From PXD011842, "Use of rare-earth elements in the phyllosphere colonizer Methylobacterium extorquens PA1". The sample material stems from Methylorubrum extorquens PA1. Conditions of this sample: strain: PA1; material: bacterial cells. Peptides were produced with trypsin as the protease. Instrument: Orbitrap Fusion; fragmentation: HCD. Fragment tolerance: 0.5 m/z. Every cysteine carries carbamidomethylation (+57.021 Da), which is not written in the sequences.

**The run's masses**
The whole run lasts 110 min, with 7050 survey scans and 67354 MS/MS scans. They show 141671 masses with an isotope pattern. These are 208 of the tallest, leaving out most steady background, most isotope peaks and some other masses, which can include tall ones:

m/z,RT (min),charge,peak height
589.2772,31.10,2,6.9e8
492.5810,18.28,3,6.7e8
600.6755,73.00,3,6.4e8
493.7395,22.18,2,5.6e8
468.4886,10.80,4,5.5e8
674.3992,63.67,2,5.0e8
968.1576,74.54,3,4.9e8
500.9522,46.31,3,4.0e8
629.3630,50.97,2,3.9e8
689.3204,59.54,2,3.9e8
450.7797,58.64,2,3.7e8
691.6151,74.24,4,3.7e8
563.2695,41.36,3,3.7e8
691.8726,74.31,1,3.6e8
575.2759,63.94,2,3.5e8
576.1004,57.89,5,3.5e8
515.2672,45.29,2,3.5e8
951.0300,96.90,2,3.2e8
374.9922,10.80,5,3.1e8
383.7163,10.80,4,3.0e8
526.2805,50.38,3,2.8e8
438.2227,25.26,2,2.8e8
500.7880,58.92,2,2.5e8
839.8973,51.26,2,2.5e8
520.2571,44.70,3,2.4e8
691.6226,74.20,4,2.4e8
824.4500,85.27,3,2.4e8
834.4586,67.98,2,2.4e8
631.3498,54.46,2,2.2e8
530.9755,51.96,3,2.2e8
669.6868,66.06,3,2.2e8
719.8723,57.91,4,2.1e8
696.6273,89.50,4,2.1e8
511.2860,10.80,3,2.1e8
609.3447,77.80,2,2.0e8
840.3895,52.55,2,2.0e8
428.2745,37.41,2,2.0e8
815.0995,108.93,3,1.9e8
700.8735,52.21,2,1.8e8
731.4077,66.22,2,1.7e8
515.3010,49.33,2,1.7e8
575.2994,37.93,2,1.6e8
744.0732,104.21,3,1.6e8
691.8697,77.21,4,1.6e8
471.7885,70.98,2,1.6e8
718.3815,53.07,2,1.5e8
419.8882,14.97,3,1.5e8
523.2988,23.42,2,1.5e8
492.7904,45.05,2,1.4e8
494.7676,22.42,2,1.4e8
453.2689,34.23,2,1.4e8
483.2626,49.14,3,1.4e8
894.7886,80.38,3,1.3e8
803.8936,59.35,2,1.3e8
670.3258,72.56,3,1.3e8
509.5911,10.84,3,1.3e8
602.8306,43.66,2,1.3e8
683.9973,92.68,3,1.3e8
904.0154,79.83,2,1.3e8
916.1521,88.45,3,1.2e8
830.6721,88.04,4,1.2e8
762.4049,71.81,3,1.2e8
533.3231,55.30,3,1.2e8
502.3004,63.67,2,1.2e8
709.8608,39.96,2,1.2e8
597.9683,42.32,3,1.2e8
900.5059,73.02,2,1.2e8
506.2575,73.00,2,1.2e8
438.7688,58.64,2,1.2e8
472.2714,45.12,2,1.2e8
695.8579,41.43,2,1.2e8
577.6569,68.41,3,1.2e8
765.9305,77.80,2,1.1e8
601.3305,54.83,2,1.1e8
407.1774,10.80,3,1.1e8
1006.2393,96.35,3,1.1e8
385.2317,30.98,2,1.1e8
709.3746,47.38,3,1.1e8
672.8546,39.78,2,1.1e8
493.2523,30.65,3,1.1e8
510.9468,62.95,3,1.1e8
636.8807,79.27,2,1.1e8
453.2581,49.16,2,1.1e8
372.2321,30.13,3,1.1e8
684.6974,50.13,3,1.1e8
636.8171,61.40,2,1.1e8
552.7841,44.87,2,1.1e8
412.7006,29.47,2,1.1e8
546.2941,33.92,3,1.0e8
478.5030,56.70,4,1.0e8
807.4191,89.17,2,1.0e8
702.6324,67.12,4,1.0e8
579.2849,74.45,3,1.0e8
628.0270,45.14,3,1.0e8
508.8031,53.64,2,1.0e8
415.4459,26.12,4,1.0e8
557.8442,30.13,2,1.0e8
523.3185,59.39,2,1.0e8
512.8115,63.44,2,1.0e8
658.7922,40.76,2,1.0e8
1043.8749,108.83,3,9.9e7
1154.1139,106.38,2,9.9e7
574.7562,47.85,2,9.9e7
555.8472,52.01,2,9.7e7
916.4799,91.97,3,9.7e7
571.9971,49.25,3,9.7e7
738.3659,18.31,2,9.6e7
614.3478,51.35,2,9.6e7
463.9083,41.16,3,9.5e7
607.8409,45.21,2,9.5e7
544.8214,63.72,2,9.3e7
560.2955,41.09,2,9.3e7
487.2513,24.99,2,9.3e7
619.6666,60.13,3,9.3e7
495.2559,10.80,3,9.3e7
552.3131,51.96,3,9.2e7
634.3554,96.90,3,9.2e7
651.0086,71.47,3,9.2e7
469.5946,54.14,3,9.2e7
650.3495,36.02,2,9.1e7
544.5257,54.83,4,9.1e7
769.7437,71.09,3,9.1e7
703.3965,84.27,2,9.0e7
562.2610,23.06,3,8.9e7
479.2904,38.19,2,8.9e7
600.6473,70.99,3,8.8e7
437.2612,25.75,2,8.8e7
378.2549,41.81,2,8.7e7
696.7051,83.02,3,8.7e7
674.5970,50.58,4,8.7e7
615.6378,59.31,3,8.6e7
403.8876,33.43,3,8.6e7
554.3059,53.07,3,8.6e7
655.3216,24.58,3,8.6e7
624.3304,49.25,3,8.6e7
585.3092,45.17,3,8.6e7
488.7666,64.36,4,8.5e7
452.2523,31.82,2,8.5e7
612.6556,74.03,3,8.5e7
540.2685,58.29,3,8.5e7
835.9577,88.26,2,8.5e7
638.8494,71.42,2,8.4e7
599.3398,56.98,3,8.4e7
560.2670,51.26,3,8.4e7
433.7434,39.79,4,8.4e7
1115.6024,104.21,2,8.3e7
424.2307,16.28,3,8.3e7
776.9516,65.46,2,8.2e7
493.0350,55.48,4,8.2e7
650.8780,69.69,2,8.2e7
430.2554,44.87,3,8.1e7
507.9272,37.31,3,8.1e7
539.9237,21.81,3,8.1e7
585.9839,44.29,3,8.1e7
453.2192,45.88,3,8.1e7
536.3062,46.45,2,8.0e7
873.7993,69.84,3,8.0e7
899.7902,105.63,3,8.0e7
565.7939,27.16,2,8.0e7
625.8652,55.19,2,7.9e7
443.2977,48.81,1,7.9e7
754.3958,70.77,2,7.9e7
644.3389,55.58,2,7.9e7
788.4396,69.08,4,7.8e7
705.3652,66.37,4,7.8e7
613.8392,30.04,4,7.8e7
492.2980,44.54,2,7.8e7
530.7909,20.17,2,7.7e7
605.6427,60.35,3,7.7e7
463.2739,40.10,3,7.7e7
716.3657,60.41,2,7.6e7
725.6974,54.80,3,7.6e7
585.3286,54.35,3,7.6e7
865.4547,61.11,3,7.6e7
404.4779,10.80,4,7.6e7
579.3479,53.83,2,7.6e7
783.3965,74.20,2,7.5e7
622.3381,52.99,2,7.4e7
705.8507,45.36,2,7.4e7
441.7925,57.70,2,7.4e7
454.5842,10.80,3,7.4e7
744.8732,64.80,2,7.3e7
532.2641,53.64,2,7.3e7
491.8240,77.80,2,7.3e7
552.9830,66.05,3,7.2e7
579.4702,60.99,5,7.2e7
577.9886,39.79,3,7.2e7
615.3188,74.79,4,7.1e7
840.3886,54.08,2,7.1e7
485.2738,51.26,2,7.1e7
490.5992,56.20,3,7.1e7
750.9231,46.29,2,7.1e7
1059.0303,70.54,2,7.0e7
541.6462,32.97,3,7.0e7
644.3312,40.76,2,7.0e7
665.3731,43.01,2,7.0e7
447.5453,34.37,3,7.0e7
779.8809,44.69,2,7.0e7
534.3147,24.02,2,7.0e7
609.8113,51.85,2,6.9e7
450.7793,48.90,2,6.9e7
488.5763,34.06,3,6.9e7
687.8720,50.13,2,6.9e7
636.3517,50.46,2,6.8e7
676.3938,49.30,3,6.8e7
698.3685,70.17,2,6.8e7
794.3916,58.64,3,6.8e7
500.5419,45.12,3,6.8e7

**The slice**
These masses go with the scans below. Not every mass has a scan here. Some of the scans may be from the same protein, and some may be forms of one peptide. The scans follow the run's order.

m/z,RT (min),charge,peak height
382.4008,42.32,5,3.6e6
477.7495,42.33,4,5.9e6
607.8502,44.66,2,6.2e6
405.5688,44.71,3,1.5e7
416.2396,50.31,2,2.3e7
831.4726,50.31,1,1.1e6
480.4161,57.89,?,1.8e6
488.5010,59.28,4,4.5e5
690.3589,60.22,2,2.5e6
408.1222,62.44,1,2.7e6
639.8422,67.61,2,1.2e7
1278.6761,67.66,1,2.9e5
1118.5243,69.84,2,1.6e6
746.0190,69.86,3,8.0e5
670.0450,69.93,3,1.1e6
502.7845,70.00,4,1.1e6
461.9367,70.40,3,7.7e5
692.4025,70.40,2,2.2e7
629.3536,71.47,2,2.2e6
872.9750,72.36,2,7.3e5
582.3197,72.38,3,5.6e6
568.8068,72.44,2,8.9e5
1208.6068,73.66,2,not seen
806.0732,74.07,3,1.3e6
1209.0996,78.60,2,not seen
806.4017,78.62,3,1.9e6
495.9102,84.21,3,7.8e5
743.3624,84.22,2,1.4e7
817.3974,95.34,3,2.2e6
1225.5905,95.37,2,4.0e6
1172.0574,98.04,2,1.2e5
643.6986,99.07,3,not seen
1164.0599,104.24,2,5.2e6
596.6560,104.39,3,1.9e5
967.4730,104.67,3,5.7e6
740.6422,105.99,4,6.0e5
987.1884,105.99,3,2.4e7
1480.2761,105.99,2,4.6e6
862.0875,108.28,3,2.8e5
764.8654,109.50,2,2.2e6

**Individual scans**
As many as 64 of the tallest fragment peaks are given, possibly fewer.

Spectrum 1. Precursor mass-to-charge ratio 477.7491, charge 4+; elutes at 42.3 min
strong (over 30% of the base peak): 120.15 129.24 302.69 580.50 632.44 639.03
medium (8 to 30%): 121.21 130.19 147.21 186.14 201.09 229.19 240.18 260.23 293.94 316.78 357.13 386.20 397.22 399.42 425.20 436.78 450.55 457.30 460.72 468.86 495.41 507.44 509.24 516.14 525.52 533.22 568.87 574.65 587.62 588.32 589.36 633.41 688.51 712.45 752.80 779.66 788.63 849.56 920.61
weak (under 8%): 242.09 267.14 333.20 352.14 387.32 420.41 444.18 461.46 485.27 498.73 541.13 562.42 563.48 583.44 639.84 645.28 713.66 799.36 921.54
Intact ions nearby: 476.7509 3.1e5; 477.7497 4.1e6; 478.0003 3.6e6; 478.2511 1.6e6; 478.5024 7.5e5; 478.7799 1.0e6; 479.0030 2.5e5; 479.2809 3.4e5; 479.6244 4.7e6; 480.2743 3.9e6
Match: FGKAEVVEQAHEWHLK [confident, 99%]
Source protein: Acyl-CoA dehydrogenase family protein (KEC54_12600, A0AAX3WN27, Methylorubrum extorquens)
Assigned peaks:
  120.15 imm. F
  129.24 y1-H2O
  639.03 y10++
  580.50 y9-H2O++
  632.44 b6
  589.36 y9++
  788.63 y13++
  533.22 b5
  688.51 y11++
  712.45 y5
  920.61 y7
  849.56 y6
  147.21 y1
  260.23 y2
  633.41 b6 13C
  316.78 b6++
  397.22 y3
  779.66 y13-H2O++
  583.44 y4
  267.14 b5++
  333.20 b3
  921.54 y7 13C

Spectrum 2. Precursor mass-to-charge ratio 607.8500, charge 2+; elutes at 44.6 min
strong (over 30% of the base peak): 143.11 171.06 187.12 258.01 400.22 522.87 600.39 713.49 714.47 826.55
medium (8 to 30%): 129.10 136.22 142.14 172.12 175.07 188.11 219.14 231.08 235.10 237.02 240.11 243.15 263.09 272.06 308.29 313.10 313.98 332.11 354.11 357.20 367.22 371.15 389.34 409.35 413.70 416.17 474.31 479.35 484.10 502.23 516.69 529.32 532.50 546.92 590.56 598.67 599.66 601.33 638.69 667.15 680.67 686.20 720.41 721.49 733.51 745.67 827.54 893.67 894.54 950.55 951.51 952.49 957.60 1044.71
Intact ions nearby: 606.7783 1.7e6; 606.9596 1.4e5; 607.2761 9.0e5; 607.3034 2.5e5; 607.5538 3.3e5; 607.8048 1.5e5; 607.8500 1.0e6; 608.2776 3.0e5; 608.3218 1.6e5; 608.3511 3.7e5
Match: GLSMLIAEKPR [confident, 99%]
Source protein: Acyl-CoA dehydrogenase family protein (KEC54_12600, A0AAX3WN27, Methylorubrum extorquens)
Assigned peaks:
  713.49 y6
  600.39 y5
  522.87 y9++
  143.11 a2
  826.55 y7
  171.06 b2
  258.01 b3
  400.22 y3
  714.47 y6 13C
  529.32 y4
  371.15 b4-H2O
  413.70 y7++
  272.06 y2
  686.20 b7
  957.60 y8
  240.11 b3-H2O
  827.54 y7 13C
  601.33 y5 13C
  502.23 b5
  1044.71 y9
  389.34 b4
  175.07 y1
  357.20 y6++
  479.35 y8++

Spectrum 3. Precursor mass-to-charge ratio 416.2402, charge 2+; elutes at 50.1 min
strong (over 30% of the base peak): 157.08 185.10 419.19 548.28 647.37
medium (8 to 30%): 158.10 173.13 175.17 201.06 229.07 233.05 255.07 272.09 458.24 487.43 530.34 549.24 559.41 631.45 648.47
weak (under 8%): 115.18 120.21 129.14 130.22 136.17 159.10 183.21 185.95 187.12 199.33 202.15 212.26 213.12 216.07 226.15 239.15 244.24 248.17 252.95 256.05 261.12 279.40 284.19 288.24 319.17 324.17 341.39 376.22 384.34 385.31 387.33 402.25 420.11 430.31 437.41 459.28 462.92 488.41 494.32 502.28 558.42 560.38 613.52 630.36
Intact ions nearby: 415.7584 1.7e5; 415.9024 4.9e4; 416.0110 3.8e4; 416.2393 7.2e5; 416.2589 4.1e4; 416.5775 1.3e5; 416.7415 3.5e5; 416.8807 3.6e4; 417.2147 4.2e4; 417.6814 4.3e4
Match: ALVEFPR [confident, 99%]
Source protein: Acyl-CoA dehydrogenase family protein (KEC54_12600, A0AAX3WN27, Methylorubrum extorquens)
Assigned peaks:
  157.08 a2
  647.37 y5
  419.19 y3
  548.28 y4
  185.10 b2
  648.47 y5 13C
  272.09 y2
  255.07 y2-NH3
  175.17 y1
  549.24 y4 13C
  530.34 y4-H2O
  420.11 y3 13C
  402.25 y3-NH3
  284.19 b3
  630.36 y5-NH3

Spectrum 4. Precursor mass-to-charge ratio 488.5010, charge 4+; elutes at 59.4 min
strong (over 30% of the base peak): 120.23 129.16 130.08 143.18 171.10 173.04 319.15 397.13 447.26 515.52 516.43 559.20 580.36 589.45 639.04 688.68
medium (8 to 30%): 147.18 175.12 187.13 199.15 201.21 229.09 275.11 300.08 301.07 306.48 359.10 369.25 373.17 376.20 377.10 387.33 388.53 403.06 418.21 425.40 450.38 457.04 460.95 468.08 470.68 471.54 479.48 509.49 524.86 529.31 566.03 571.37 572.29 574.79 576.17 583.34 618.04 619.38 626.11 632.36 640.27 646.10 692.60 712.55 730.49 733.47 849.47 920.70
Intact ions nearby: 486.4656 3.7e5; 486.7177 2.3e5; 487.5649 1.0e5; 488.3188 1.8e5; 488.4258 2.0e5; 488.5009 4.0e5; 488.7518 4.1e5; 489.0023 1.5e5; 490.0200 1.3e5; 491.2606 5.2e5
Compared with scan 1, this peptide measures about 43.01 Da heavier. Recurring here: that scan's y1, y3, y4, y6, y9++, y10++ and y11++. Moved by the same mass: that scan's b3 to 376.20, b5 to 576.17.
Match: [+43.0058]-FGKAEVVEQAHEWHLK [fairly confident, 85%]; none of these [doubtful, 15%]
Source protein: Acyl-CoA dehydrogenase family protein (KEC54_12600, A0AAX3WN27, Methylorubrum extorquens)
Assigned peaks:
  639.04 y10++
  589.45 y9++
  129.16 y1-H2O
  516.43 b9++
  120.23 imm. F
  397.13 y3
  688.68 y11++
  447.26 b4
  199.15 y3++
  576.17 b5
  583.34 y4
  524.86 y8++
  147.18 y1
  376.20 b3
  849.47 y6
  359.10 b3-NH3

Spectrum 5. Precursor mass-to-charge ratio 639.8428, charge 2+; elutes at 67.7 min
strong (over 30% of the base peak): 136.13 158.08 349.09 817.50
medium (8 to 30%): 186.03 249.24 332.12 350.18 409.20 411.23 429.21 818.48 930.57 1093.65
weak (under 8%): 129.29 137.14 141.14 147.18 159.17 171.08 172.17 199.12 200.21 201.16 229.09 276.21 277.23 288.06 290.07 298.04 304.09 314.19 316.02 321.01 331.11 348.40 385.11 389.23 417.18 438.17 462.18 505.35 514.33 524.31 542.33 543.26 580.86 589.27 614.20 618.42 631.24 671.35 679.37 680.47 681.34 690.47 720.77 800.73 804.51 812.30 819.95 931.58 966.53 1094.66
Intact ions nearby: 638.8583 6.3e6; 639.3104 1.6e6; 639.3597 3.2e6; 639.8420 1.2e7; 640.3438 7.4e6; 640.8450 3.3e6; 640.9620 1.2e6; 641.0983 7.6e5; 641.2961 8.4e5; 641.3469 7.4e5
Match: NAYIPMSIIEK [confident, 99%]
Source protein: Acyl-CoA dehydrogenase family protein (KEC54_12600, A0AAX3WN27, Methylorubrum extorquens)
Assigned peaks:
  817.50 y7
  349.09 b3
  136.13 imm. Y
  158.08 a2
  818.48 y7 13C
  186.03 b2
  930.57 y8
  350.18 b3 13C
  409.20 y7++
  1093.65 y9
  332.12 b3-NH3
  321.01 a3
  331.11 b3-H2O
  542.33 b5-NH3
  931.58 y8 13C
  589.27 y5
  389.23 y3
  147.18 y1
  1094.66 y9 13C
  462.18 b4
  276.21 y2
  543.26 b5-NH3 13C
  690.47 b6

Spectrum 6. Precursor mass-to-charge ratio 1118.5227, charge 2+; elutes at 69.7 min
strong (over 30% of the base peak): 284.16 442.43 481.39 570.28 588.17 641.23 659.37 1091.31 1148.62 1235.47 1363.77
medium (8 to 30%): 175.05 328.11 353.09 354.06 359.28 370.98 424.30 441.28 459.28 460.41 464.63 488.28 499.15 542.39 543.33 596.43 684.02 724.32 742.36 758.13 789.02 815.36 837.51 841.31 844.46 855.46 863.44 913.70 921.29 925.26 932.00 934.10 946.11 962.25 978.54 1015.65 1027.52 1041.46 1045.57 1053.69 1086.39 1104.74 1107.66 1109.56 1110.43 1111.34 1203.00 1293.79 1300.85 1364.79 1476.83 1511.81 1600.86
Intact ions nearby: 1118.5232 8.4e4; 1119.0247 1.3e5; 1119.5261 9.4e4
Match: EATSAGAATIGASGLDEDMEAIR [confident, 99%]
Source protein: Acyl-CoA dehydrogenase family protein (KEC54_12600, A0AAX3WN27, Methylorubrum extorquens)
Assigned peaks:
  1363.77 y13
  1235.47 y11
  570.28 b7-H2O
  1091.31 y9
  641.23 b8-H2O
  588.17 b7
  659.37 b8
  442.43 b5-H2O
  284.16 b3-H2O
  1148.62 y10
  1109.56 precursor-H2O++
  1476.83 y14
  359.28 y3
  499.15 b6-H2O
  978.54 y8
  460.41 b5
  175.05 y1
  742.36 b9-H2O
  855.46 b10-H2O
  863.44 y7
  1364.79 y13 13C
  488.28 y4

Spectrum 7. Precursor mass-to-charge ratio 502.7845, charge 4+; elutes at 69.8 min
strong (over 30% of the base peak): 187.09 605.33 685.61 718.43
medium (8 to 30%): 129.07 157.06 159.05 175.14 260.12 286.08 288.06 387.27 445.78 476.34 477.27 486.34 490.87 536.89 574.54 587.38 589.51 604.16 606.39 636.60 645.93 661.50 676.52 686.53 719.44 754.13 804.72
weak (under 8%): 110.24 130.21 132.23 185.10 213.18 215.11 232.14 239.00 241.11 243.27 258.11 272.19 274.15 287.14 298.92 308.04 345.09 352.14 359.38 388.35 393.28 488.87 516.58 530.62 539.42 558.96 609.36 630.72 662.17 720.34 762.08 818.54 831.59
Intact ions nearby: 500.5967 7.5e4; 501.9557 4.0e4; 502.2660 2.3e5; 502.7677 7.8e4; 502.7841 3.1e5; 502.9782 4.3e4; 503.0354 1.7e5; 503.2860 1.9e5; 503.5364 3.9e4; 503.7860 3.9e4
Match: TWITHPVRADIMTVLVR [confident, 99%]
Source protein: Acyl-CoA dehydrogenase family protein (KEC54_12600, A0AAX3WN27, Methylorubrum extorquens)
Assigned peaks:
  685.61 y12++
  718.43 y6
  589.51 b10++
  719.44 y6 13C
  587.38 y5
  260.12 a2
  387.27 y3
  754.13 y13++
  804.72 y14++
  159.05 imm. W
  645.93 b11++
  288.06 b2
  574.54 y15+++
  486.34 y4
  536.89 y14+++
  676.52 y12-H2O++
  157.06 y1-H2O
  175.14 y1
  831.59 y7
  388.35 y3 13C
  274.15 y2
  762.08 b13++

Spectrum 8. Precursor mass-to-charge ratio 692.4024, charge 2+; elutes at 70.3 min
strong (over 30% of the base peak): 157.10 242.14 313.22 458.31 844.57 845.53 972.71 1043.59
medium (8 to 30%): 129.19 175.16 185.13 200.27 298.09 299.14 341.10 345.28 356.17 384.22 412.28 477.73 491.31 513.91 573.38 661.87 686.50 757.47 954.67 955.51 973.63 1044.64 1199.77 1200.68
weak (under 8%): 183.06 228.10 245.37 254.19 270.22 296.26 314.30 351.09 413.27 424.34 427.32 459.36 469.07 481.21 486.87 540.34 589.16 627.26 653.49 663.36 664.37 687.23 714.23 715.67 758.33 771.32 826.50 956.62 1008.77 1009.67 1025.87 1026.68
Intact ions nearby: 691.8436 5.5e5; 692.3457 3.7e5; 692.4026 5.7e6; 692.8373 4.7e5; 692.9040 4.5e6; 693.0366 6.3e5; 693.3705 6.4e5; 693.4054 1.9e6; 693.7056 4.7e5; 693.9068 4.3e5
Match: AIGVAQSALDIGLR [confident, 99%]
Source protein: Acyl-CoA dehydrogenase family protein (KEC54_12600, A0AAX3WN27, Methylorubrum extorquens)
Assigned peaks:
  1043.59 y10
  844.57 y8
  157.10 a2 or y1-H2O
  242.14 b3
  313.22 a4
  972.71 y9
  845.53 y8 13C
  458.31 y4
  185.13 b2
  686.50 y6
  345.28 y3
  1044.64 y10 13C
  757.47 y7
  573.38 y5
  955.51 y9-NH3
  1199.77 y12
  973.63 y9 13C
  175.16 y1
  412.28 b5
  384.22 a5
  1200.68 y12 13C
  758.33 y7 13C
  540.34 b6
  956.62 y9-NH3 13C
  486.87 y9++
  627.26 b7
  459.36 y4 13C
  826.50 y8-H2O
  270.22 y2-H2O

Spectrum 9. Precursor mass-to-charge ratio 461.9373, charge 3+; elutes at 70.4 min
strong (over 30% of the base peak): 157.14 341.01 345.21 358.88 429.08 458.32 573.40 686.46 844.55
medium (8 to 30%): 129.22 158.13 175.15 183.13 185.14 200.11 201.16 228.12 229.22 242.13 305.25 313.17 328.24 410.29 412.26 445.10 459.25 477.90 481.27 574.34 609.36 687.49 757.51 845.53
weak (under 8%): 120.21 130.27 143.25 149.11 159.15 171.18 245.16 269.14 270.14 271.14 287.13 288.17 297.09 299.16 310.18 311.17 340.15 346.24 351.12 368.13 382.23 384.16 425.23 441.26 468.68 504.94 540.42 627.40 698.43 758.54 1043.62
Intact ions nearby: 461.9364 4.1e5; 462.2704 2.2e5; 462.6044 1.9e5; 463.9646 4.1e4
The same neutral mass as scan 8, at another charge and at about the same time. Shared peaks include scan 8's y1, y3, y4, y5, y6, y7, y8 and y10.
Match: AIGVAQSALDIGLR [confident, 99%]
Source protein: Acyl-CoA dehydrogenase family protein (KEC54_12600, A0AAX3WN27, Methylorubrum extorquens)
Assigned peaks:
  157.14 a2 or y1-H2O
  573.40 y5
  458.32 y4
  345.21 y3
  686.46 y6
  341.01 b8-H2O++
  844.55 y8
  185.14 b2
  175.15 y1
  574.34 y5 13C
  757.51 y7
  459.25 y4 13C
  687.49 y6 13C
  845.53 y8 13C
  305.25 b7-H2O++
  242.13 b3
  609.36 b7-H2O
  412.26 b5
  477.90 y9-H2O++
  328.24 y3-NH3
  627.40 b7
  288.17 y2
  698.43 b8
  441.26 y4-NH3
  540.42 b6
  758.54 y7 13C
  1043.62 y10

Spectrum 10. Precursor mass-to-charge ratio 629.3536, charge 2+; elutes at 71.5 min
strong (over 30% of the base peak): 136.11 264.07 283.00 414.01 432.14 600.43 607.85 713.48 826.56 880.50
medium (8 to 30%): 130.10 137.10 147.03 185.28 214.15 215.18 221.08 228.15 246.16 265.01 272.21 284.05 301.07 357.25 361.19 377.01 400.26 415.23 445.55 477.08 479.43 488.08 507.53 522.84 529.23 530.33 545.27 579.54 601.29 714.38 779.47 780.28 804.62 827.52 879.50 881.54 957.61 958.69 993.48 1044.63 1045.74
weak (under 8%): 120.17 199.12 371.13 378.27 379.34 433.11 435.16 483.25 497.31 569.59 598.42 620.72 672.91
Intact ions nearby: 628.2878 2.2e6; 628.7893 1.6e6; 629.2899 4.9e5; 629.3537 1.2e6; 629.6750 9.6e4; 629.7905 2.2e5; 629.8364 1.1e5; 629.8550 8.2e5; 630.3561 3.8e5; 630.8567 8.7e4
Compared with scan 2, the neutral mass is about 43.01 Da heavier. Shared peaks include that scan's y6, y6++, y7, y7++, y8, y8++, y9 and y9++. Shifted by that mass: that scan's b2 to 214.15, b4 to 432.14, b5 to 545.27.
Match: [+43.0058]-GLSMLIAEKPR [fairly confident, 85%]; none of these [doubtful, 15%]
Source protein: Acyl-CoA dehydrogenase family protein (KEC54_12600, A0AAX3WN27, Methylorubrum extorquens)
Assigned peaks:
  713.48 y6
  414.01 y7++
  600.43 y5
  826.56 y7
  432.14 b4
  301.07 b3 or y5++
  957.61 y8
  1044.63 y9
  545.27 b5
  714.38 y6 13C
  214.15 b2
  529.23 y4
  272.21 y2
  400.26 y3
  522.84 y9++
  958.69 y8 13C
  479.43 y8++
  1045.74 y9 13C
  827.52 y7 13C
  357.25 y6++
  579.54 y10++
  601.29 y5 13C
  530.33 y4 13C
  433.11 b4 13C

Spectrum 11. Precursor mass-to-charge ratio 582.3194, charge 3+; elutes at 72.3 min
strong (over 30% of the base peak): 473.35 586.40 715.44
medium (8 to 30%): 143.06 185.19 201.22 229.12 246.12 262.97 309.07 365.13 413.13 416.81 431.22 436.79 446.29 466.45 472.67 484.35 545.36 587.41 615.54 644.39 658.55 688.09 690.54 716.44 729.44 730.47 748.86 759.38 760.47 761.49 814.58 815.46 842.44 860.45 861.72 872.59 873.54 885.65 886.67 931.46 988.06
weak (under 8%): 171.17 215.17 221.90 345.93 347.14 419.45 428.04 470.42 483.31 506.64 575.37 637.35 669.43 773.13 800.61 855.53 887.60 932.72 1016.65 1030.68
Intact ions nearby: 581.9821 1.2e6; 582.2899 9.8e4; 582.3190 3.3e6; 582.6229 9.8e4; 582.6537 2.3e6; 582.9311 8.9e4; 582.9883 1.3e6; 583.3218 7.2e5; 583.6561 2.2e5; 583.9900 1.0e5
Match: VADKLAMMAVEINIAR [confident, 99%]
Source protein: Acyl-CoA dehydrogenase family protein (KEC54_12600, A0AAX3WN27, Methylorubrum extorquens)
Assigned peaks:
  715.44 y6
  586.40 y5
  473.35 y4
  860.45 b8
  814.58 y7
  229.12 y2-NH3
  729.44 b7
  931.46 b9
  716.44 y6 13C
  885.65 y8
  815.46 y7 13C
  143.06 a2
  842.44 b8-H2O
  246.12 y2
  587.41 y5 13C
  466.45 b9++
  431.22 b8++
  886.67 y8 13C
  1016.65 y9
  1030.68 b10
  171.17 b2

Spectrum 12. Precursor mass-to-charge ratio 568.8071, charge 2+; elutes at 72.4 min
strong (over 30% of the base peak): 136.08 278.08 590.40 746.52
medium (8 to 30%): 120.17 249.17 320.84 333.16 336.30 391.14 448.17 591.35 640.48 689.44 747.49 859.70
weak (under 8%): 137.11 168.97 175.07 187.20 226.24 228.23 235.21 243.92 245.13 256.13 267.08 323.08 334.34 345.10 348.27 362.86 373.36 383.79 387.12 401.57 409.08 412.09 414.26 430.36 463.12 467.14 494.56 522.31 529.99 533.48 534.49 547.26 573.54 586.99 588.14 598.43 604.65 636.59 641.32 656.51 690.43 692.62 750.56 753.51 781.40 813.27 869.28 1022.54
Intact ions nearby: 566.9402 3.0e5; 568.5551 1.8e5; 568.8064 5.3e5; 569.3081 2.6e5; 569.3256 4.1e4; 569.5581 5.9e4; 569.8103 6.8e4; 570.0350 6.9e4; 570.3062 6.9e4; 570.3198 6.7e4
Match: [+43.0058]-AYIGVGSLGTR [fairly confident, 85%]; none of these [doubtful, 15%]
Source protein: Acyl-CoA dehydrogenase family protein (KEC54_12600, A0AAX3WN27, Methylorubrum extorquens)
Assigned peaks:
  746.52 y8
  590.40 y6
  278.08 b2
  136.08 imm. Y
  391.14 b3
  689.44 y7
  448.17 b4
  747.49 y8 13C
  591.35 y6 13C
  859.70 y9
  333.16 y3
  336.30 y7-H2O++
  175.07 y1
  690.43 y7 13C
  547.26 b5
  1022.54 y10

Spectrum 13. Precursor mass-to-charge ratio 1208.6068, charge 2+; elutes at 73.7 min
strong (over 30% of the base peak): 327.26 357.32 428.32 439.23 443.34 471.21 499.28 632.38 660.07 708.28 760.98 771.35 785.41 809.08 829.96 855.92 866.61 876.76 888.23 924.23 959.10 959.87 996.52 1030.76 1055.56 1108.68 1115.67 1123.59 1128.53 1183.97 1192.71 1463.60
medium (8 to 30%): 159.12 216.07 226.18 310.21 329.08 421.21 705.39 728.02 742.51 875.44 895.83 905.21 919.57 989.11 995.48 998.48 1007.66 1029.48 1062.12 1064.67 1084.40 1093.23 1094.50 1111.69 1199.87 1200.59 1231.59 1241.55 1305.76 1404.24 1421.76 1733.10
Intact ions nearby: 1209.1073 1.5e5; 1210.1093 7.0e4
Match: VAWAAADNALQIHGGNGFALEYK [confident, 99%]
Source protein: Acyl-CoA dehydrogenase family protein (KEC54_12600, A0AAX3WN27, Methylorubrum extorquens)
Assigned peaks:
  1055.56 y10
  1030.76 y20++
  1192.71 y11
  428.32 b4
  357.32 b3
  924.23 y17++
  439.23 y3
  866.61 y16++
  499.28 b5
  1123.59 y21++
  959.87 y18++
  159.12 imm. W
  1305.76 y12
  310.21 y2
  1111.69 b11
  1199.87 precursor-H2O++
  1094.50 b11-NH3
  998.48 y9
  421.21 y3-H2O

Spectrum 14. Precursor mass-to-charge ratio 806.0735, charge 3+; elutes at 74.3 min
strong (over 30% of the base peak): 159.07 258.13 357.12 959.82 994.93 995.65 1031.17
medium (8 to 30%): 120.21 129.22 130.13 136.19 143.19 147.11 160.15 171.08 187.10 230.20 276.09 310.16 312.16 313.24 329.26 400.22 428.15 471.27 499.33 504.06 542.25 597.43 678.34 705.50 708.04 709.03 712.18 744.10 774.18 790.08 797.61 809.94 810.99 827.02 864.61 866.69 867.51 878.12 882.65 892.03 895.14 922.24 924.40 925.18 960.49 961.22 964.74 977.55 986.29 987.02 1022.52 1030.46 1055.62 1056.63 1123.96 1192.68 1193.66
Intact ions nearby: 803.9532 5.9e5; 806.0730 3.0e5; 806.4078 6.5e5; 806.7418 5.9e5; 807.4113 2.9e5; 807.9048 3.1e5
The same neutral mass as scan 13, at another charge. Shared peaks include scan 13's b5, y2, y10, y11, y16++, y18++, y20++ and y21++.
Match: VAWAAADNALQIHGGNGFALEYK [confident, 99%]
Source protein: Acyl-CoA dehydrogenase family protein (KEC54_12600, A0AAX3WN27, Methylorubrum extorquens)
Assigned peaks:
  159.07 imm. W
  959.82 y18++
  994.93 y19++
  357.12 b3
  1192.68 y11
  774.18 y14++
  1030.46 y20++
  310.16 y2
  400.22 a4 or b8++
  130.13 y1-NH3
  329.26 a3
  428.15 b4
  143.19 a2
  1055.62 y10
  866.69 y16++
  1123.96 y21++
  1193.66 y11 13C
  147.11 y1
  171.08 b2
  499.33 b5
  1056.63 y10 13C
  120.21 imm. F
  312.16 y5++
  471.27 y8++ or a5
  136.19 imm. Y

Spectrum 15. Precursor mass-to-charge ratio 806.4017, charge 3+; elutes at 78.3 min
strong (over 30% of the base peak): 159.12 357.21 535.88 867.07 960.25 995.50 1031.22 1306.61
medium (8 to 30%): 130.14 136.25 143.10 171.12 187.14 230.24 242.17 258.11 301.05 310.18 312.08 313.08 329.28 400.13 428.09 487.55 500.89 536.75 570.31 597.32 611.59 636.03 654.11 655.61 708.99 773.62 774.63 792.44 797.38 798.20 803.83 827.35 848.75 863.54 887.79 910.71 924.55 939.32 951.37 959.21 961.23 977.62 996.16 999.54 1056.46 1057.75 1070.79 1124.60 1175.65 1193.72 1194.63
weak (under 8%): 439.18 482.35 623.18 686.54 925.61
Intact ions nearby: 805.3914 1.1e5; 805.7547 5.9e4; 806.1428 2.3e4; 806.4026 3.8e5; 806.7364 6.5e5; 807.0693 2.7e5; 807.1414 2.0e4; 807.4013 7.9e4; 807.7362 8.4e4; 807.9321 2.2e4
Compared with scan 13, this peptide measures about 0.98 Da heavier. The peaks in common include that scan's b3, b4, y2, y3, y16++, y18++ and y20++.
Match: VAWAAADNALQIHGGN[+0.9840]GFALEYK [confident, 98%]
Source protein: Acyl-CoA dehydrogenase family protein (KEC54_12600, A0AAX3WN27, Methylorubrum extorquens)
Assigned peaks:
  159.12 imm. W
  1031.22 y20++
  995.50 y19++
  960.25 y18++
  357.21 b3
  1306.61 y12
  867.07 y16++
  428.09 b4
  774.63 y14++
  310.18 y2
  171.12 b2
  597.32 y11++
  1056.46 y10
  329.28 a3
  708.99 y13-H2O++
  143.10 a2
  827.35 y7
  654.11 y12++
  130.14 y1-NH3
  999.54 y9
  570.31 b6
  482.35 b5-NH3
  439.18 y3
  623.18 y5

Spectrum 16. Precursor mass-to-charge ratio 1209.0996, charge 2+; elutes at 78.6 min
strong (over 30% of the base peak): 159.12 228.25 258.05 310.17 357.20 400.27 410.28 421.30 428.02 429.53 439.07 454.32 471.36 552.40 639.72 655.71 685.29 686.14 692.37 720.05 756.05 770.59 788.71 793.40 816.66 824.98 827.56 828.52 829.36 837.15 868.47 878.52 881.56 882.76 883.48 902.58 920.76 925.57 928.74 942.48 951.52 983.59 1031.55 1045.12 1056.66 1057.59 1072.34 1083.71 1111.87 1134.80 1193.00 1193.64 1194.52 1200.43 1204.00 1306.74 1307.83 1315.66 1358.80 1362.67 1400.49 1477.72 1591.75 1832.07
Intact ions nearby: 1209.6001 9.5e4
The same neutral mass as scan 15, at another charge and at about the same time. Shared peaks include that scan's b3, y2, y3, y7, y10 and y12.
Match: VAWAAADNALQIHGGN[+0.9840]GFALEYK [fairly confident, 95%]
Source protein: Acyl-CoA dehydrogenase family protein (KEC54_12600, A0AAX3WN27, Methylorubrum extorquens)
Assigned peaks:
  1193.64 y11
  983.59 b10
  1200.43 precursor-H2O++
  310.17 y2
  159.12 imm. W
  357.20 b3
  552.40 y4
  770.59 y6
  1194.52 y11 13C
  942.48 y8
  827.56 y7
  439.07 y3
  1306.74 y12
  1056.66 y10
  410.28 b4-H2O
  685.29 b7

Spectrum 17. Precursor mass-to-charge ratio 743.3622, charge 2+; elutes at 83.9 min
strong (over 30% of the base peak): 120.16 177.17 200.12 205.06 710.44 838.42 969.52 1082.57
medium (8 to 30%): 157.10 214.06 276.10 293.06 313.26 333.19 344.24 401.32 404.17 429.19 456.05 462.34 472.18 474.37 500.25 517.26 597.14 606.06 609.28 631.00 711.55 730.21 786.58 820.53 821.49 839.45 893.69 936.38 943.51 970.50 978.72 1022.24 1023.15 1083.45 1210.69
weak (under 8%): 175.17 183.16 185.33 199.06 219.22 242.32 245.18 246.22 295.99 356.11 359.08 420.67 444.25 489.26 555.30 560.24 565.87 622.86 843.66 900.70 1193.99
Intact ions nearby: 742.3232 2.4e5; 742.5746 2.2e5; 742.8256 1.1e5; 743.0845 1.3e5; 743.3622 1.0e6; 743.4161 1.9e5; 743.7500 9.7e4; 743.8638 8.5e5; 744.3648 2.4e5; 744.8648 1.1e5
Match: GFAQLMQTFESAR [confident, 99%]
Source protein: Acyl-CoA dehydrogenase family protein (KEC54_12600, A0AAX3WN27, Methylorubrum extorquens)
Assigned peaks:
  969.52 y8
  838.42 y7
  205.06 b2
  710.44 y6
  1082.57 y9
  177.17 a2
  120.16 imm. F
  609.28 y5
  276.10 b3
  404.17 b4
  333.19 y3
  970.50 y8 13C
  157.10 y1-H2O
  1083.45 y9 13C
  517.26 b5
  711.55 y6 13C
  839.45 y7 13C
  462.34 y4
  500.25 b5-NH3
  1210.69 y10
  606.06 y10++
  246.22 y2
  489.26 a5
  175.17 y1
  444.25 y4-H2O

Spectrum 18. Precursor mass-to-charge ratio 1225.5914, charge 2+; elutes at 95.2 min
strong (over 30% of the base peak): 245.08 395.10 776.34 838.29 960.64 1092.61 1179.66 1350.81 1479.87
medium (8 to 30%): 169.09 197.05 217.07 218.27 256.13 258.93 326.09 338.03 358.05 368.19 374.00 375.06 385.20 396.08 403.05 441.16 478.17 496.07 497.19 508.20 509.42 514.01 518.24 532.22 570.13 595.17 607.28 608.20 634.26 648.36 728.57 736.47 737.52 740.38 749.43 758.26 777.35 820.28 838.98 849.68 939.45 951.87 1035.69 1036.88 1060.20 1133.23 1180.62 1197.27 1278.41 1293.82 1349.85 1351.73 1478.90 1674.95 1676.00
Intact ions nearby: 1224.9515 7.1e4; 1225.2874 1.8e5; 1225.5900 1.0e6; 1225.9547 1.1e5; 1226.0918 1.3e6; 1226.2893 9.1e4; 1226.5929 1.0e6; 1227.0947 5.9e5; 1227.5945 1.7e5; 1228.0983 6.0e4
Match: GTDEEPFPVEGLSGGEIEVLGYR [confident, 99%]
Source protein: Acyl-CoA dehydrogenase family protein (KEC54_12600, A0AAX3WN27, Methylorubrum extorquens)
Assigned peaks:
  838.29 y16++
  395.10 y3
  1179.66 y11
  776.34 b7
  1092.61 y10
  1674.95 y16
  849.68 y7
  1676.00 y16 13C
  1349.85 y13
  1180.62 y11 13C
  385.20 b4-H2O
  256.13 b3-H2O
  736.47 y6
  508.20 y4
  758.26 b7-H2O
  1197.27 y22++
  396.08 y3 13C
  1478.90 y14
  777.35 b7 13C
  532.22 b5
  1035.69 y9
  607.28 y5

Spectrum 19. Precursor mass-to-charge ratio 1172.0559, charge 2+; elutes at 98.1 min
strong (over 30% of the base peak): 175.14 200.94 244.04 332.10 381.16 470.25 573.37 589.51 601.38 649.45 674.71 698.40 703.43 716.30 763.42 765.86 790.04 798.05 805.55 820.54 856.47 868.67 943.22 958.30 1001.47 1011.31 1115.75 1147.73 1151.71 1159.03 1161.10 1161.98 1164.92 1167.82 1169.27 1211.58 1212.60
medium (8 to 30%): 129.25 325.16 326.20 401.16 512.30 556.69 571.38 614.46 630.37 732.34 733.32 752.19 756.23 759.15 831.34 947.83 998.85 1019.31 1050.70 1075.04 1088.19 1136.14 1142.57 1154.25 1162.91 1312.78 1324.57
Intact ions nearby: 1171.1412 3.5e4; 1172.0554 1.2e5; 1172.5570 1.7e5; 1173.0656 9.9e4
Match: MAELGVFGITIPEEYGGM[+15.9949]GMPK [doubtful, 35%]; MAELGVFGLTIPEEYGGM[+15.9949]GMPK [doubtful, 35%]; MAELGVFGITIPEEYGGMGM[+15.9949]PK [doubtful, 25%]
Source protein: Acyl-CoA dehydrogenase family protein (KEC54_12600, A0AAX3WN27, Methylorubrum extorquens)
Assigned peaks, assuming the first:
  1211.58 y11
  332.10 b3
  1212.60 y11 13C
  601.38 b6
  244.04 y2
  805.55 b8
  175.14 a2
  856.47 y8
  1324.57 y12
  129.25 y1-H2O
  1019.31 b10

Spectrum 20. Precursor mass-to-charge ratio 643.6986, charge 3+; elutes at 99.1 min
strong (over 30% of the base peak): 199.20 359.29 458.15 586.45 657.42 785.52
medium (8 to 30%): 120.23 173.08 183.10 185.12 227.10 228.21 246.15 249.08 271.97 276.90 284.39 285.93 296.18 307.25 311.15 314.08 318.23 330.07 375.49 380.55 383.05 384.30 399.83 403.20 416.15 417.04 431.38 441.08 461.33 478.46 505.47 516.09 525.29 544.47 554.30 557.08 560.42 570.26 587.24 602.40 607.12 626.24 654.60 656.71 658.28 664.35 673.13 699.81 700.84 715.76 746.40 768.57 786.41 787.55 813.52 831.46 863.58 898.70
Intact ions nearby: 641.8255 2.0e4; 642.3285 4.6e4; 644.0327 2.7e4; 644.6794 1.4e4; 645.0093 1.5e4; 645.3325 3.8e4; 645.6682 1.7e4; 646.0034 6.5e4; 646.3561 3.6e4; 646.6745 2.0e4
Match: ILSIFEGAAEIQAQVIAR [confident, 99%]
Source protein: Acyl-CoA dehydrogenase family protein (KEC54_12600, A0AAX3WN27, Methylorubrum extorquens)
Assigned peaks:
  657.42 y6
  785.52 y7
  586.45 y5
  199.20 a2
  359.29 y3
  786.41 y7 13C
  898.70 y8
  120.23 imm. F
  658.28 y6 13C
  813.52 b8-H2O
  831.46 b8
  246.15 y2

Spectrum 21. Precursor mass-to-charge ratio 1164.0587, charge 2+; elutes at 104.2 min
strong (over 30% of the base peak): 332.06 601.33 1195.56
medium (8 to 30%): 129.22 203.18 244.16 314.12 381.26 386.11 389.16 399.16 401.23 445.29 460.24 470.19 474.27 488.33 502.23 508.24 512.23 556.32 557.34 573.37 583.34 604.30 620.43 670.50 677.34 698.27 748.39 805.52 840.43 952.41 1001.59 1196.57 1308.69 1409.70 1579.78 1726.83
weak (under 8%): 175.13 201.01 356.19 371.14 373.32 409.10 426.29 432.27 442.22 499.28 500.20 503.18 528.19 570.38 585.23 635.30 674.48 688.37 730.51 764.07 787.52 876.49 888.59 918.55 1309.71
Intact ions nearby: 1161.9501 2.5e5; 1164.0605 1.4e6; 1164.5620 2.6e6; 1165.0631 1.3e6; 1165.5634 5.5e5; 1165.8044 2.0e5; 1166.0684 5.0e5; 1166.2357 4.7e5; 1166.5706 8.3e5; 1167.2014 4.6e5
Match: MAELGVFGITIPEEYGGMGMPK [tentative, 50%]; MAELGVFGLTIPEEYGGMGMPK [tentative, 50%]
Mass alone cannot separate the I and L versions.
Source protein: Acyl-CoA dehydrogenase family protein (KEC54_12600, A0AAX3WN27, Methylorubrum extorquens)
Assigned peaks, assuming the first:
  1195.56 y11
  332.06 b3
  601.33 b6
  1196.57 y11 13C
  244.16 y2
  502.23 b5
  1308.69 y12
  1409.70 y13
  573.37 a6
  1001.59 b10-H2O
  1579.78 y15
  314.12 b3-H2O
  805.52 b8
  474.27 a5
  840.43 y8
  677.34 y7
  583.34 b6-H2O
  203.18 b2
  1726.83 y16
  620.43 y6
  129.22 y1-H2O
  952.41 y9-NH3
  748.39 b7
  445.29 b4
  730.51 b7-H2O
  787.52 b8-H2O
  432.27 y4
  918.55 b9
  175.13 a2
  1309.71 y12 13C
  503.18 b5 13C

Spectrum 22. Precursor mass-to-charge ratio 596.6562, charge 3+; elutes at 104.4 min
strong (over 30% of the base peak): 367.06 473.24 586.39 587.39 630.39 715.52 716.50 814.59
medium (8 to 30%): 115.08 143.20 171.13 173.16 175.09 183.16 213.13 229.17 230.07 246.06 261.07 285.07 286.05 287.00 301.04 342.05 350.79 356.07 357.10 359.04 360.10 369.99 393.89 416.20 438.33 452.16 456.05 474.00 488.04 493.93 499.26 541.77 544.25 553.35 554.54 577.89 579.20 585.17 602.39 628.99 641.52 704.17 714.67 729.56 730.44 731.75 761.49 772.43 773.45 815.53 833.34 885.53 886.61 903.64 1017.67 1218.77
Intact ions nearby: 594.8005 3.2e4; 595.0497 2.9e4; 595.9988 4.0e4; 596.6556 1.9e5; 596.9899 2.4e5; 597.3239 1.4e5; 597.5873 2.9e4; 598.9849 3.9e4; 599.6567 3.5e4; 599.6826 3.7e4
Compared with scan 11, the neutral mass is about 43.01 Da heavier. Shared peaks include scan 11's y2, y4, y5, y7 and y8. Moved by the same mass, divided by the ion's charge: that scan's b7 to 772.43, b8 to 903.64, b9++ to 488.04.
Match: [+43.0058]-VADKLAMMAVEINIAR [leaning, 70%]; VADK[+43.0058]LAMMAVEINIAR [doubtful, 20%]; none of these [doubtful, 10%]
Same sequence; the site is what is uncertain.
Source protein: Acyl-CoA dehydrogenase family protein (KEC54_12600, A0AAX3WN27, Methylorubrum extorquens)
Assigned peaks, assuming the first:
  715.52 y6 or b13++
  586.39 y5
  473.24 y4
  814.59 y7
  772.43 b7
  115.08 a1
  488.04 b9++
  773.45 b7 13C
  885.53 y8
  246.06 y2
  903.64 b8
  143.20 b1
  175.09 y1
  815.53 y7 13C
  730.44 y13++
  641.52 b6
  229.17 b4++ or y2-NH3
  553.35 b5-NH3
  452.16 b8++
  1218.77 y11

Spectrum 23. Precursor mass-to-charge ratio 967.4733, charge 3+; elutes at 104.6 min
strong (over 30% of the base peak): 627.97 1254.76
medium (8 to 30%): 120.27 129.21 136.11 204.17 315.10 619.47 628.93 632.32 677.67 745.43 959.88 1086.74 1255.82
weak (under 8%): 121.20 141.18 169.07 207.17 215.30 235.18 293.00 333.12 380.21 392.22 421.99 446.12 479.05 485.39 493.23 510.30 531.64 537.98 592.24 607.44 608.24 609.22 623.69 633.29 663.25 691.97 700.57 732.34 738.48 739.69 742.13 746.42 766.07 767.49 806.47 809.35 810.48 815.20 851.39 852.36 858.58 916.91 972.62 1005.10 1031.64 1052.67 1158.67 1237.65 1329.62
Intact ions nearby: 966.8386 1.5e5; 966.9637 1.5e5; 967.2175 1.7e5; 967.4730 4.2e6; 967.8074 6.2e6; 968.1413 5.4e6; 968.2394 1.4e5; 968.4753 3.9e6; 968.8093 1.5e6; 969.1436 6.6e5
Match: GMKEYELSFEDFAVPANNLLGEIEGK [confident, 99%]
Source protein: Acyl-CoA dehydrogenase family protein (KEC54_12600, A0AAX3WN27, Methylorubrum extorquens)
Assigned peaks:
  627.97 y12++
  1254.76 y12
  1255.82 y12 13C
  632.32 y6
  120.27 imm. F
  204.17 y2
  745.43 y7
  129.21 y1-H2O
  136.11 imm. Y
  315.10 y3-H2O
  677.67 y13++
  1086.74 y10
  851.39 b7
  746.42 y7 13C
  333.12 y3
  858.58 y8
  972.62 y9
  738.48 b6
  633.29 y6 13C
  609.22 b5
  1237.65 y12-NH3
  592.24 b5-NH3
  1329.62 b11

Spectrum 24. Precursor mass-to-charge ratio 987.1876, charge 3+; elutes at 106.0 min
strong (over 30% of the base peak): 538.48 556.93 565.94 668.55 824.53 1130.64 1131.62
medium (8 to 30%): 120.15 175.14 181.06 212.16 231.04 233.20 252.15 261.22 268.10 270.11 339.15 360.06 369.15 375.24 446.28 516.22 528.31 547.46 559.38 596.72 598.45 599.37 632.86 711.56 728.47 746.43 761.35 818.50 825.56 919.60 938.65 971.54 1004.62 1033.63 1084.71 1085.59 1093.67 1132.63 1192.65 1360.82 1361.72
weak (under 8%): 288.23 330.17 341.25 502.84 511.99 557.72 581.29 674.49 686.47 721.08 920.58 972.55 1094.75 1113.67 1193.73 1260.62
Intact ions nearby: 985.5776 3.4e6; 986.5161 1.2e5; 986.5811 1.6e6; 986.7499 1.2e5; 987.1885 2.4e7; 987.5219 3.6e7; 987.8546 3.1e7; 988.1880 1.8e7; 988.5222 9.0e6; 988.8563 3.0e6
Match: FLPGIASGDILPTAVFTEPNTGSDLASLR [confident, 99%]
Source protein: Acyl-CoA dehydrogenase family protein (KEC54_12600, A0AAX3WN27, Methylorubrum extorquens)
Assigned peaks:
  1130.64 y11
  565.94 y11++
  1131.62 y11 13C
  668.55 b14-H2O++
  120.15 imm. F
  1084.71 b11
  818.50 y8
  559.38 y5
  1085.59 b11 13C
  599.37 b6
  375.24 y3
  919.60 y9
  971.54 b10
  528.31 b5
  446.28 y4
  233.20 a2
  175.14 y1
  1360.82 y13
  261.22 b2
  938.65 y18++
  761.35 y7
  1361.72 y13 13C
  1033.63 y10
  972.55 b10 13C
  686.47 b7
  341.25 b3-NH3
  581.29 b6-H2O
  330.17 a3
  674.49 y6
  288.23 y2
  1113.67 y11-NH3
  920.58 y9 13C

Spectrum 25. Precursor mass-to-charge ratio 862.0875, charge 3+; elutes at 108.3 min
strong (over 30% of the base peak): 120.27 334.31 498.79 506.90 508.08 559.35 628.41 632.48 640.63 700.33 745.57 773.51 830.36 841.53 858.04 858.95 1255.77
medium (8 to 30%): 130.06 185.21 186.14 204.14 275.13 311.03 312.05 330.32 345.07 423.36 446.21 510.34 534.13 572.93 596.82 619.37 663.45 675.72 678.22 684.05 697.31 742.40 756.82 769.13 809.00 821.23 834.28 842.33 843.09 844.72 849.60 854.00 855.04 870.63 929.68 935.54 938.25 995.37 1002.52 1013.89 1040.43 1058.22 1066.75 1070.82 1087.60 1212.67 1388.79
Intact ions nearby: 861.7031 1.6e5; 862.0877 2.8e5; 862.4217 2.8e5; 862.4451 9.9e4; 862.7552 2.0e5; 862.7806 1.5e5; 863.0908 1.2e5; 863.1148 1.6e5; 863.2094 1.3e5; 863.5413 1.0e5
Compared with scan 23, this peptide measures about 316.16 Da lighter. Shared peaks include scan 23's y2, y6 and y7.
Match: EYELSFEDFAVPANNLLGEIEGK [fairly confident, 85%]; none of these [doubtful, 15%]
Source protein: Acyl-CoA dehydrogenase family protein (KEC54_12600, A0AAX3WN27, Methylorubrum extorquens)
Assigned peaks:
  120.27 imm. F
  632.48 y6
  745.57 y7
  446.21 y4
  855.04 b15-H2O++
  204.14 y2
  275.13 b2-H2O

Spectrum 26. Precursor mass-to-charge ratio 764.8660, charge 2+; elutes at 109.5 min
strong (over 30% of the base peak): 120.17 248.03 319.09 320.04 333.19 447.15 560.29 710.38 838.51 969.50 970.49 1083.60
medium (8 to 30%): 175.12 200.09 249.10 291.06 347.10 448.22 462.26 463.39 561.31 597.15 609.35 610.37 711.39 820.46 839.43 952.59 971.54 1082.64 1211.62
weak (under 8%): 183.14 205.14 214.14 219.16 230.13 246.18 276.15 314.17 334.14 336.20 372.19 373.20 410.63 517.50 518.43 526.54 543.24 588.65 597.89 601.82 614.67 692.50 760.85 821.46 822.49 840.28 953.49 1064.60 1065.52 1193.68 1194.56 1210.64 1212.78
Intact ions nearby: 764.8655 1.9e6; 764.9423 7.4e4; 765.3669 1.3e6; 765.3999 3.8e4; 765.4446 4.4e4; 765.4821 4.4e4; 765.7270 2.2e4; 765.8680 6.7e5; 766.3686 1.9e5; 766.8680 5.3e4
Relative to scan 17, the neutral mass is about 43.01 Da heavier. Shared peaks include that scan's y3, y4, y5, y6, y7, y8, y9 and y10. Shifted by that mass: that scan's b2 to 248.03, b3 to 319.09, b4 to 447.15, b5 to 560.29.
Match: [+43.0058]-GFAQLMQTFESAR [fairly confident, 90%]
Source protein: Acyl-CoA dehydrogenase family protein (KEC54_12600, A0AAX3WN27, Methylorubrum extorquens)
Assigned peaks:
  319.09 b3
  248.03 b2
  969.50 y8
  120.17 imm. F
  447.15 b4
  560.29 b5
  838.51 y7
  710.38 y6
  333.19 y3
  839.43 y7 13C
  1082.64 y9
  561.31 b5 13C
  462.26 y4
  609.35 y5
  711.39 y6 13C
  448.22 b4 13C
  175.12 y1
  820.46 y7-H2O
  291.06 a3
  463.39 y4 13C
  230.13 b2-H2O
  692.50 y6-H2O
  543.24 b5-NH3
  1064.60 y9-H2O
  246.18 y2
  1210.64 y10
  1193.68 y10-NH3
  1194.56 y10-NH3 13C

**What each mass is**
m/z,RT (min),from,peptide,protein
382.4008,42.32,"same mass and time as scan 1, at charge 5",FGKAEVVEQAHEWHLK,Acyl-CoA dehydrogenase family protein (A0AAX3WN27)
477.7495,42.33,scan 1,FGKAEVVEQAHEWHLK,Acyl-CoA dehydrogenase family protein (A0AAX3WN27)
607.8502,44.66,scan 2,GLSMLIAEKPR,Acyl-CoA dehydrogenase family protein (A0AAX3WN27)
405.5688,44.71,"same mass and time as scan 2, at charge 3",GLSMLIAEKPR,Acyl-CoA dehydrogenase family protein (A0AAX3WN27)
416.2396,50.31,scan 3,ALVEFPR,Acyl-CoA dehydrogenase family protein (A0AAX3WN27)
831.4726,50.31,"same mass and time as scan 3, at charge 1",ALVEFPR,Acyl-CoA dehydrogenase family protein (A0AAX3WN27)
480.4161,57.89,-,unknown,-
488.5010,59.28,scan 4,[+43.0058]-FGKAEVVEQAHEWHLK,Acyl-CoA dehydrogenase family protein (A0AAX3WN27)
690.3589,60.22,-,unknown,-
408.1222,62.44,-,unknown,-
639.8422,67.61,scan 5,NAYIPMSIIEK,Acyl-CoA dehydrogenase family protein (A0AAX3WN27)
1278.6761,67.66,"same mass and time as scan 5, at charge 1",NAYIPMSIIEK,Acyl-CoA dehydrogenase family protein (A0AAX3WN27)
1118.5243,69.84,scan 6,EATSAGAATIGASGLDEDMEAIR,Acyl-CoA dehydrogenase family protein (A0AAX3WN27)
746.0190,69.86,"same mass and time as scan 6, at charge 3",EATSAGAATIGASGLDEDMEAIR,Acyl-CoA dehydrogenase family protein (A0AAX3WN27)
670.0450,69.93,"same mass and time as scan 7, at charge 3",TWITHPVRADIMTVLVR,Acyl-CoA dehydrogenase family protein (A0AAX3WN27)
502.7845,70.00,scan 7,TWITHPVRADIMTVLVR,Acyl-CoA dehydrogenase family protein (A0AAX3WN27)
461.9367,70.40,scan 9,AIGVAQSALDIGLR,Acyl-CoA dehydrogenase family protein (A0AAX3WN27)
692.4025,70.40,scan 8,AIGVAQSALDIGLR,Acyl-CoA dehydrogenase family protein (A0AAX3WN27)
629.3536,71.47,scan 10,[+43.0058]-GLSMLIAEKPR,Acyl-CoA dehydrogenase family protein (A0AAX3WN27)
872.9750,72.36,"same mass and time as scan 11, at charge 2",VADKLAMMAVEINIAR,Acyl-CoA dehydrogenase family protein (A0AAX3WN27)
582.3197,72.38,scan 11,VADKLAMMAVEINIAR,Acyl-CoA dehydrogenase family protein (A0AAX3WN27)
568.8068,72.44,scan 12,[+43.0058]-AYIGVGSLGTR,Acyl-CoA dehydrogenase family protein (A0AAX3WN27)
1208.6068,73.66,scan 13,VAWAAADNALQIHGGNGFALEYK,Acyl-CoA dehydrogenase family protein (A0AAX3WN27)
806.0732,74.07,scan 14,VAWAAADNALQIHGGNGFALEYK,Acyl-CoA dehydrogenase family protein (A0AAX3WN27)
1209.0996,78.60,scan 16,VAWAAADNALQIHGGN[+0.9840]GFALEYK,Acyl-CoA dehydrogenase family protein (A0AAX3WN27)
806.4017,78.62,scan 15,VAWAAADNALQIHGGN[+0.9840]GFALEYK,Acyl-CoA dehydrogenase family protein (A0AAX3WN27)
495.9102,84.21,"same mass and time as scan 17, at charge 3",GFAQLMQTFESAR,Acyl-CoA dehydrogenase family protein (A0AAX3WN27)
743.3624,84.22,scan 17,GFAQLMQTFESAR,Acyl-CoA dehydrogenase family protein (A0AAX3WN27)
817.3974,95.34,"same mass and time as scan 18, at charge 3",GTDEEPFPVEGLSGGEIEVLGYR,Acyl-CoA dehydrogenase family protein (A0AAX3WN27)
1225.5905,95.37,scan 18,GTDEEPFPVEGLSGGEIEVLGYR,Acyl-CoA dehydrogenase family protein (A0AAX3WN27)
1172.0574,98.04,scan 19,MAELGVFGITIPEEYGGM[+15.9949]GMPK (site uncertain),Acyl-CoA dehydrogenase family protein (A0AAX3WN27)
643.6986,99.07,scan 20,ILSIFEGAAEIQAQVIAR,Acyl-CoA dehydrogenase family protein (A0AAX3WN27)
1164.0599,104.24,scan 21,MAELGVFGITIPEEYGGMGMPK (I or L uncertain),Acyl-CoA dehydrogenase family protein (A0AAX3WN27)
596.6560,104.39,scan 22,[+43.0058]-VADKLAMMAVEINIAR (site uncertain),Acyl-CoA dehydrogenase family protein (A0AAX3WN27)
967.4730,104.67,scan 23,GMKEYELSFEDFAVPANNLLGEIEGK,Acyl-CoA dehydrogenase family protein (A0AAX3WN27)
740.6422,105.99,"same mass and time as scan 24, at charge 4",FLPGIASGDILPTAVFTEPNTGSDLASLR,Acyl-CoA dehydrogenase family protein (A0AAX3WN27)
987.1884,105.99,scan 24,FLPGIASGDILPTAVFTEPNTGSDLASLR,Acyl-CoA dehydrogenase family protein (A0AAX3WN27)
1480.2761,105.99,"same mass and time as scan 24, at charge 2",FLPGIASGDILPTAVFTEPNTGSDLASLR,Acyl-CoA dehydrogenase family protein (A0AAX3WN27)
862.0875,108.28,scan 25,EYELSFEDFAVPANNLLGEIEGK,Acyl-CoA dehydrogenase family protein (A0AAX3WN27)
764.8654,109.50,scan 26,[+43.0058]-GFAQLMQTFESAR,Acyl-CoA dehydrogenase family protein (A0AAX3WN27)

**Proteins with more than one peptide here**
- Scans 1, 2, 3, 4, 5, 6, 7, 8, 9, 10, 11, 12, 13, 14, 15, 16, 17, 18, 19, 20, 21, 22, 23, 24, 25 and 26: 17 peptides of Acyl-CoA dehydrogenase family protein (KEC54_12600, A0AAX3WN27, Methylorubrum extorquens). These scans cover residues 163-185, 191-239, 252-262, 282-310, 327-343, 353-425, 432-445, 456-478, 508-530 and 540-557 of its 562 residues.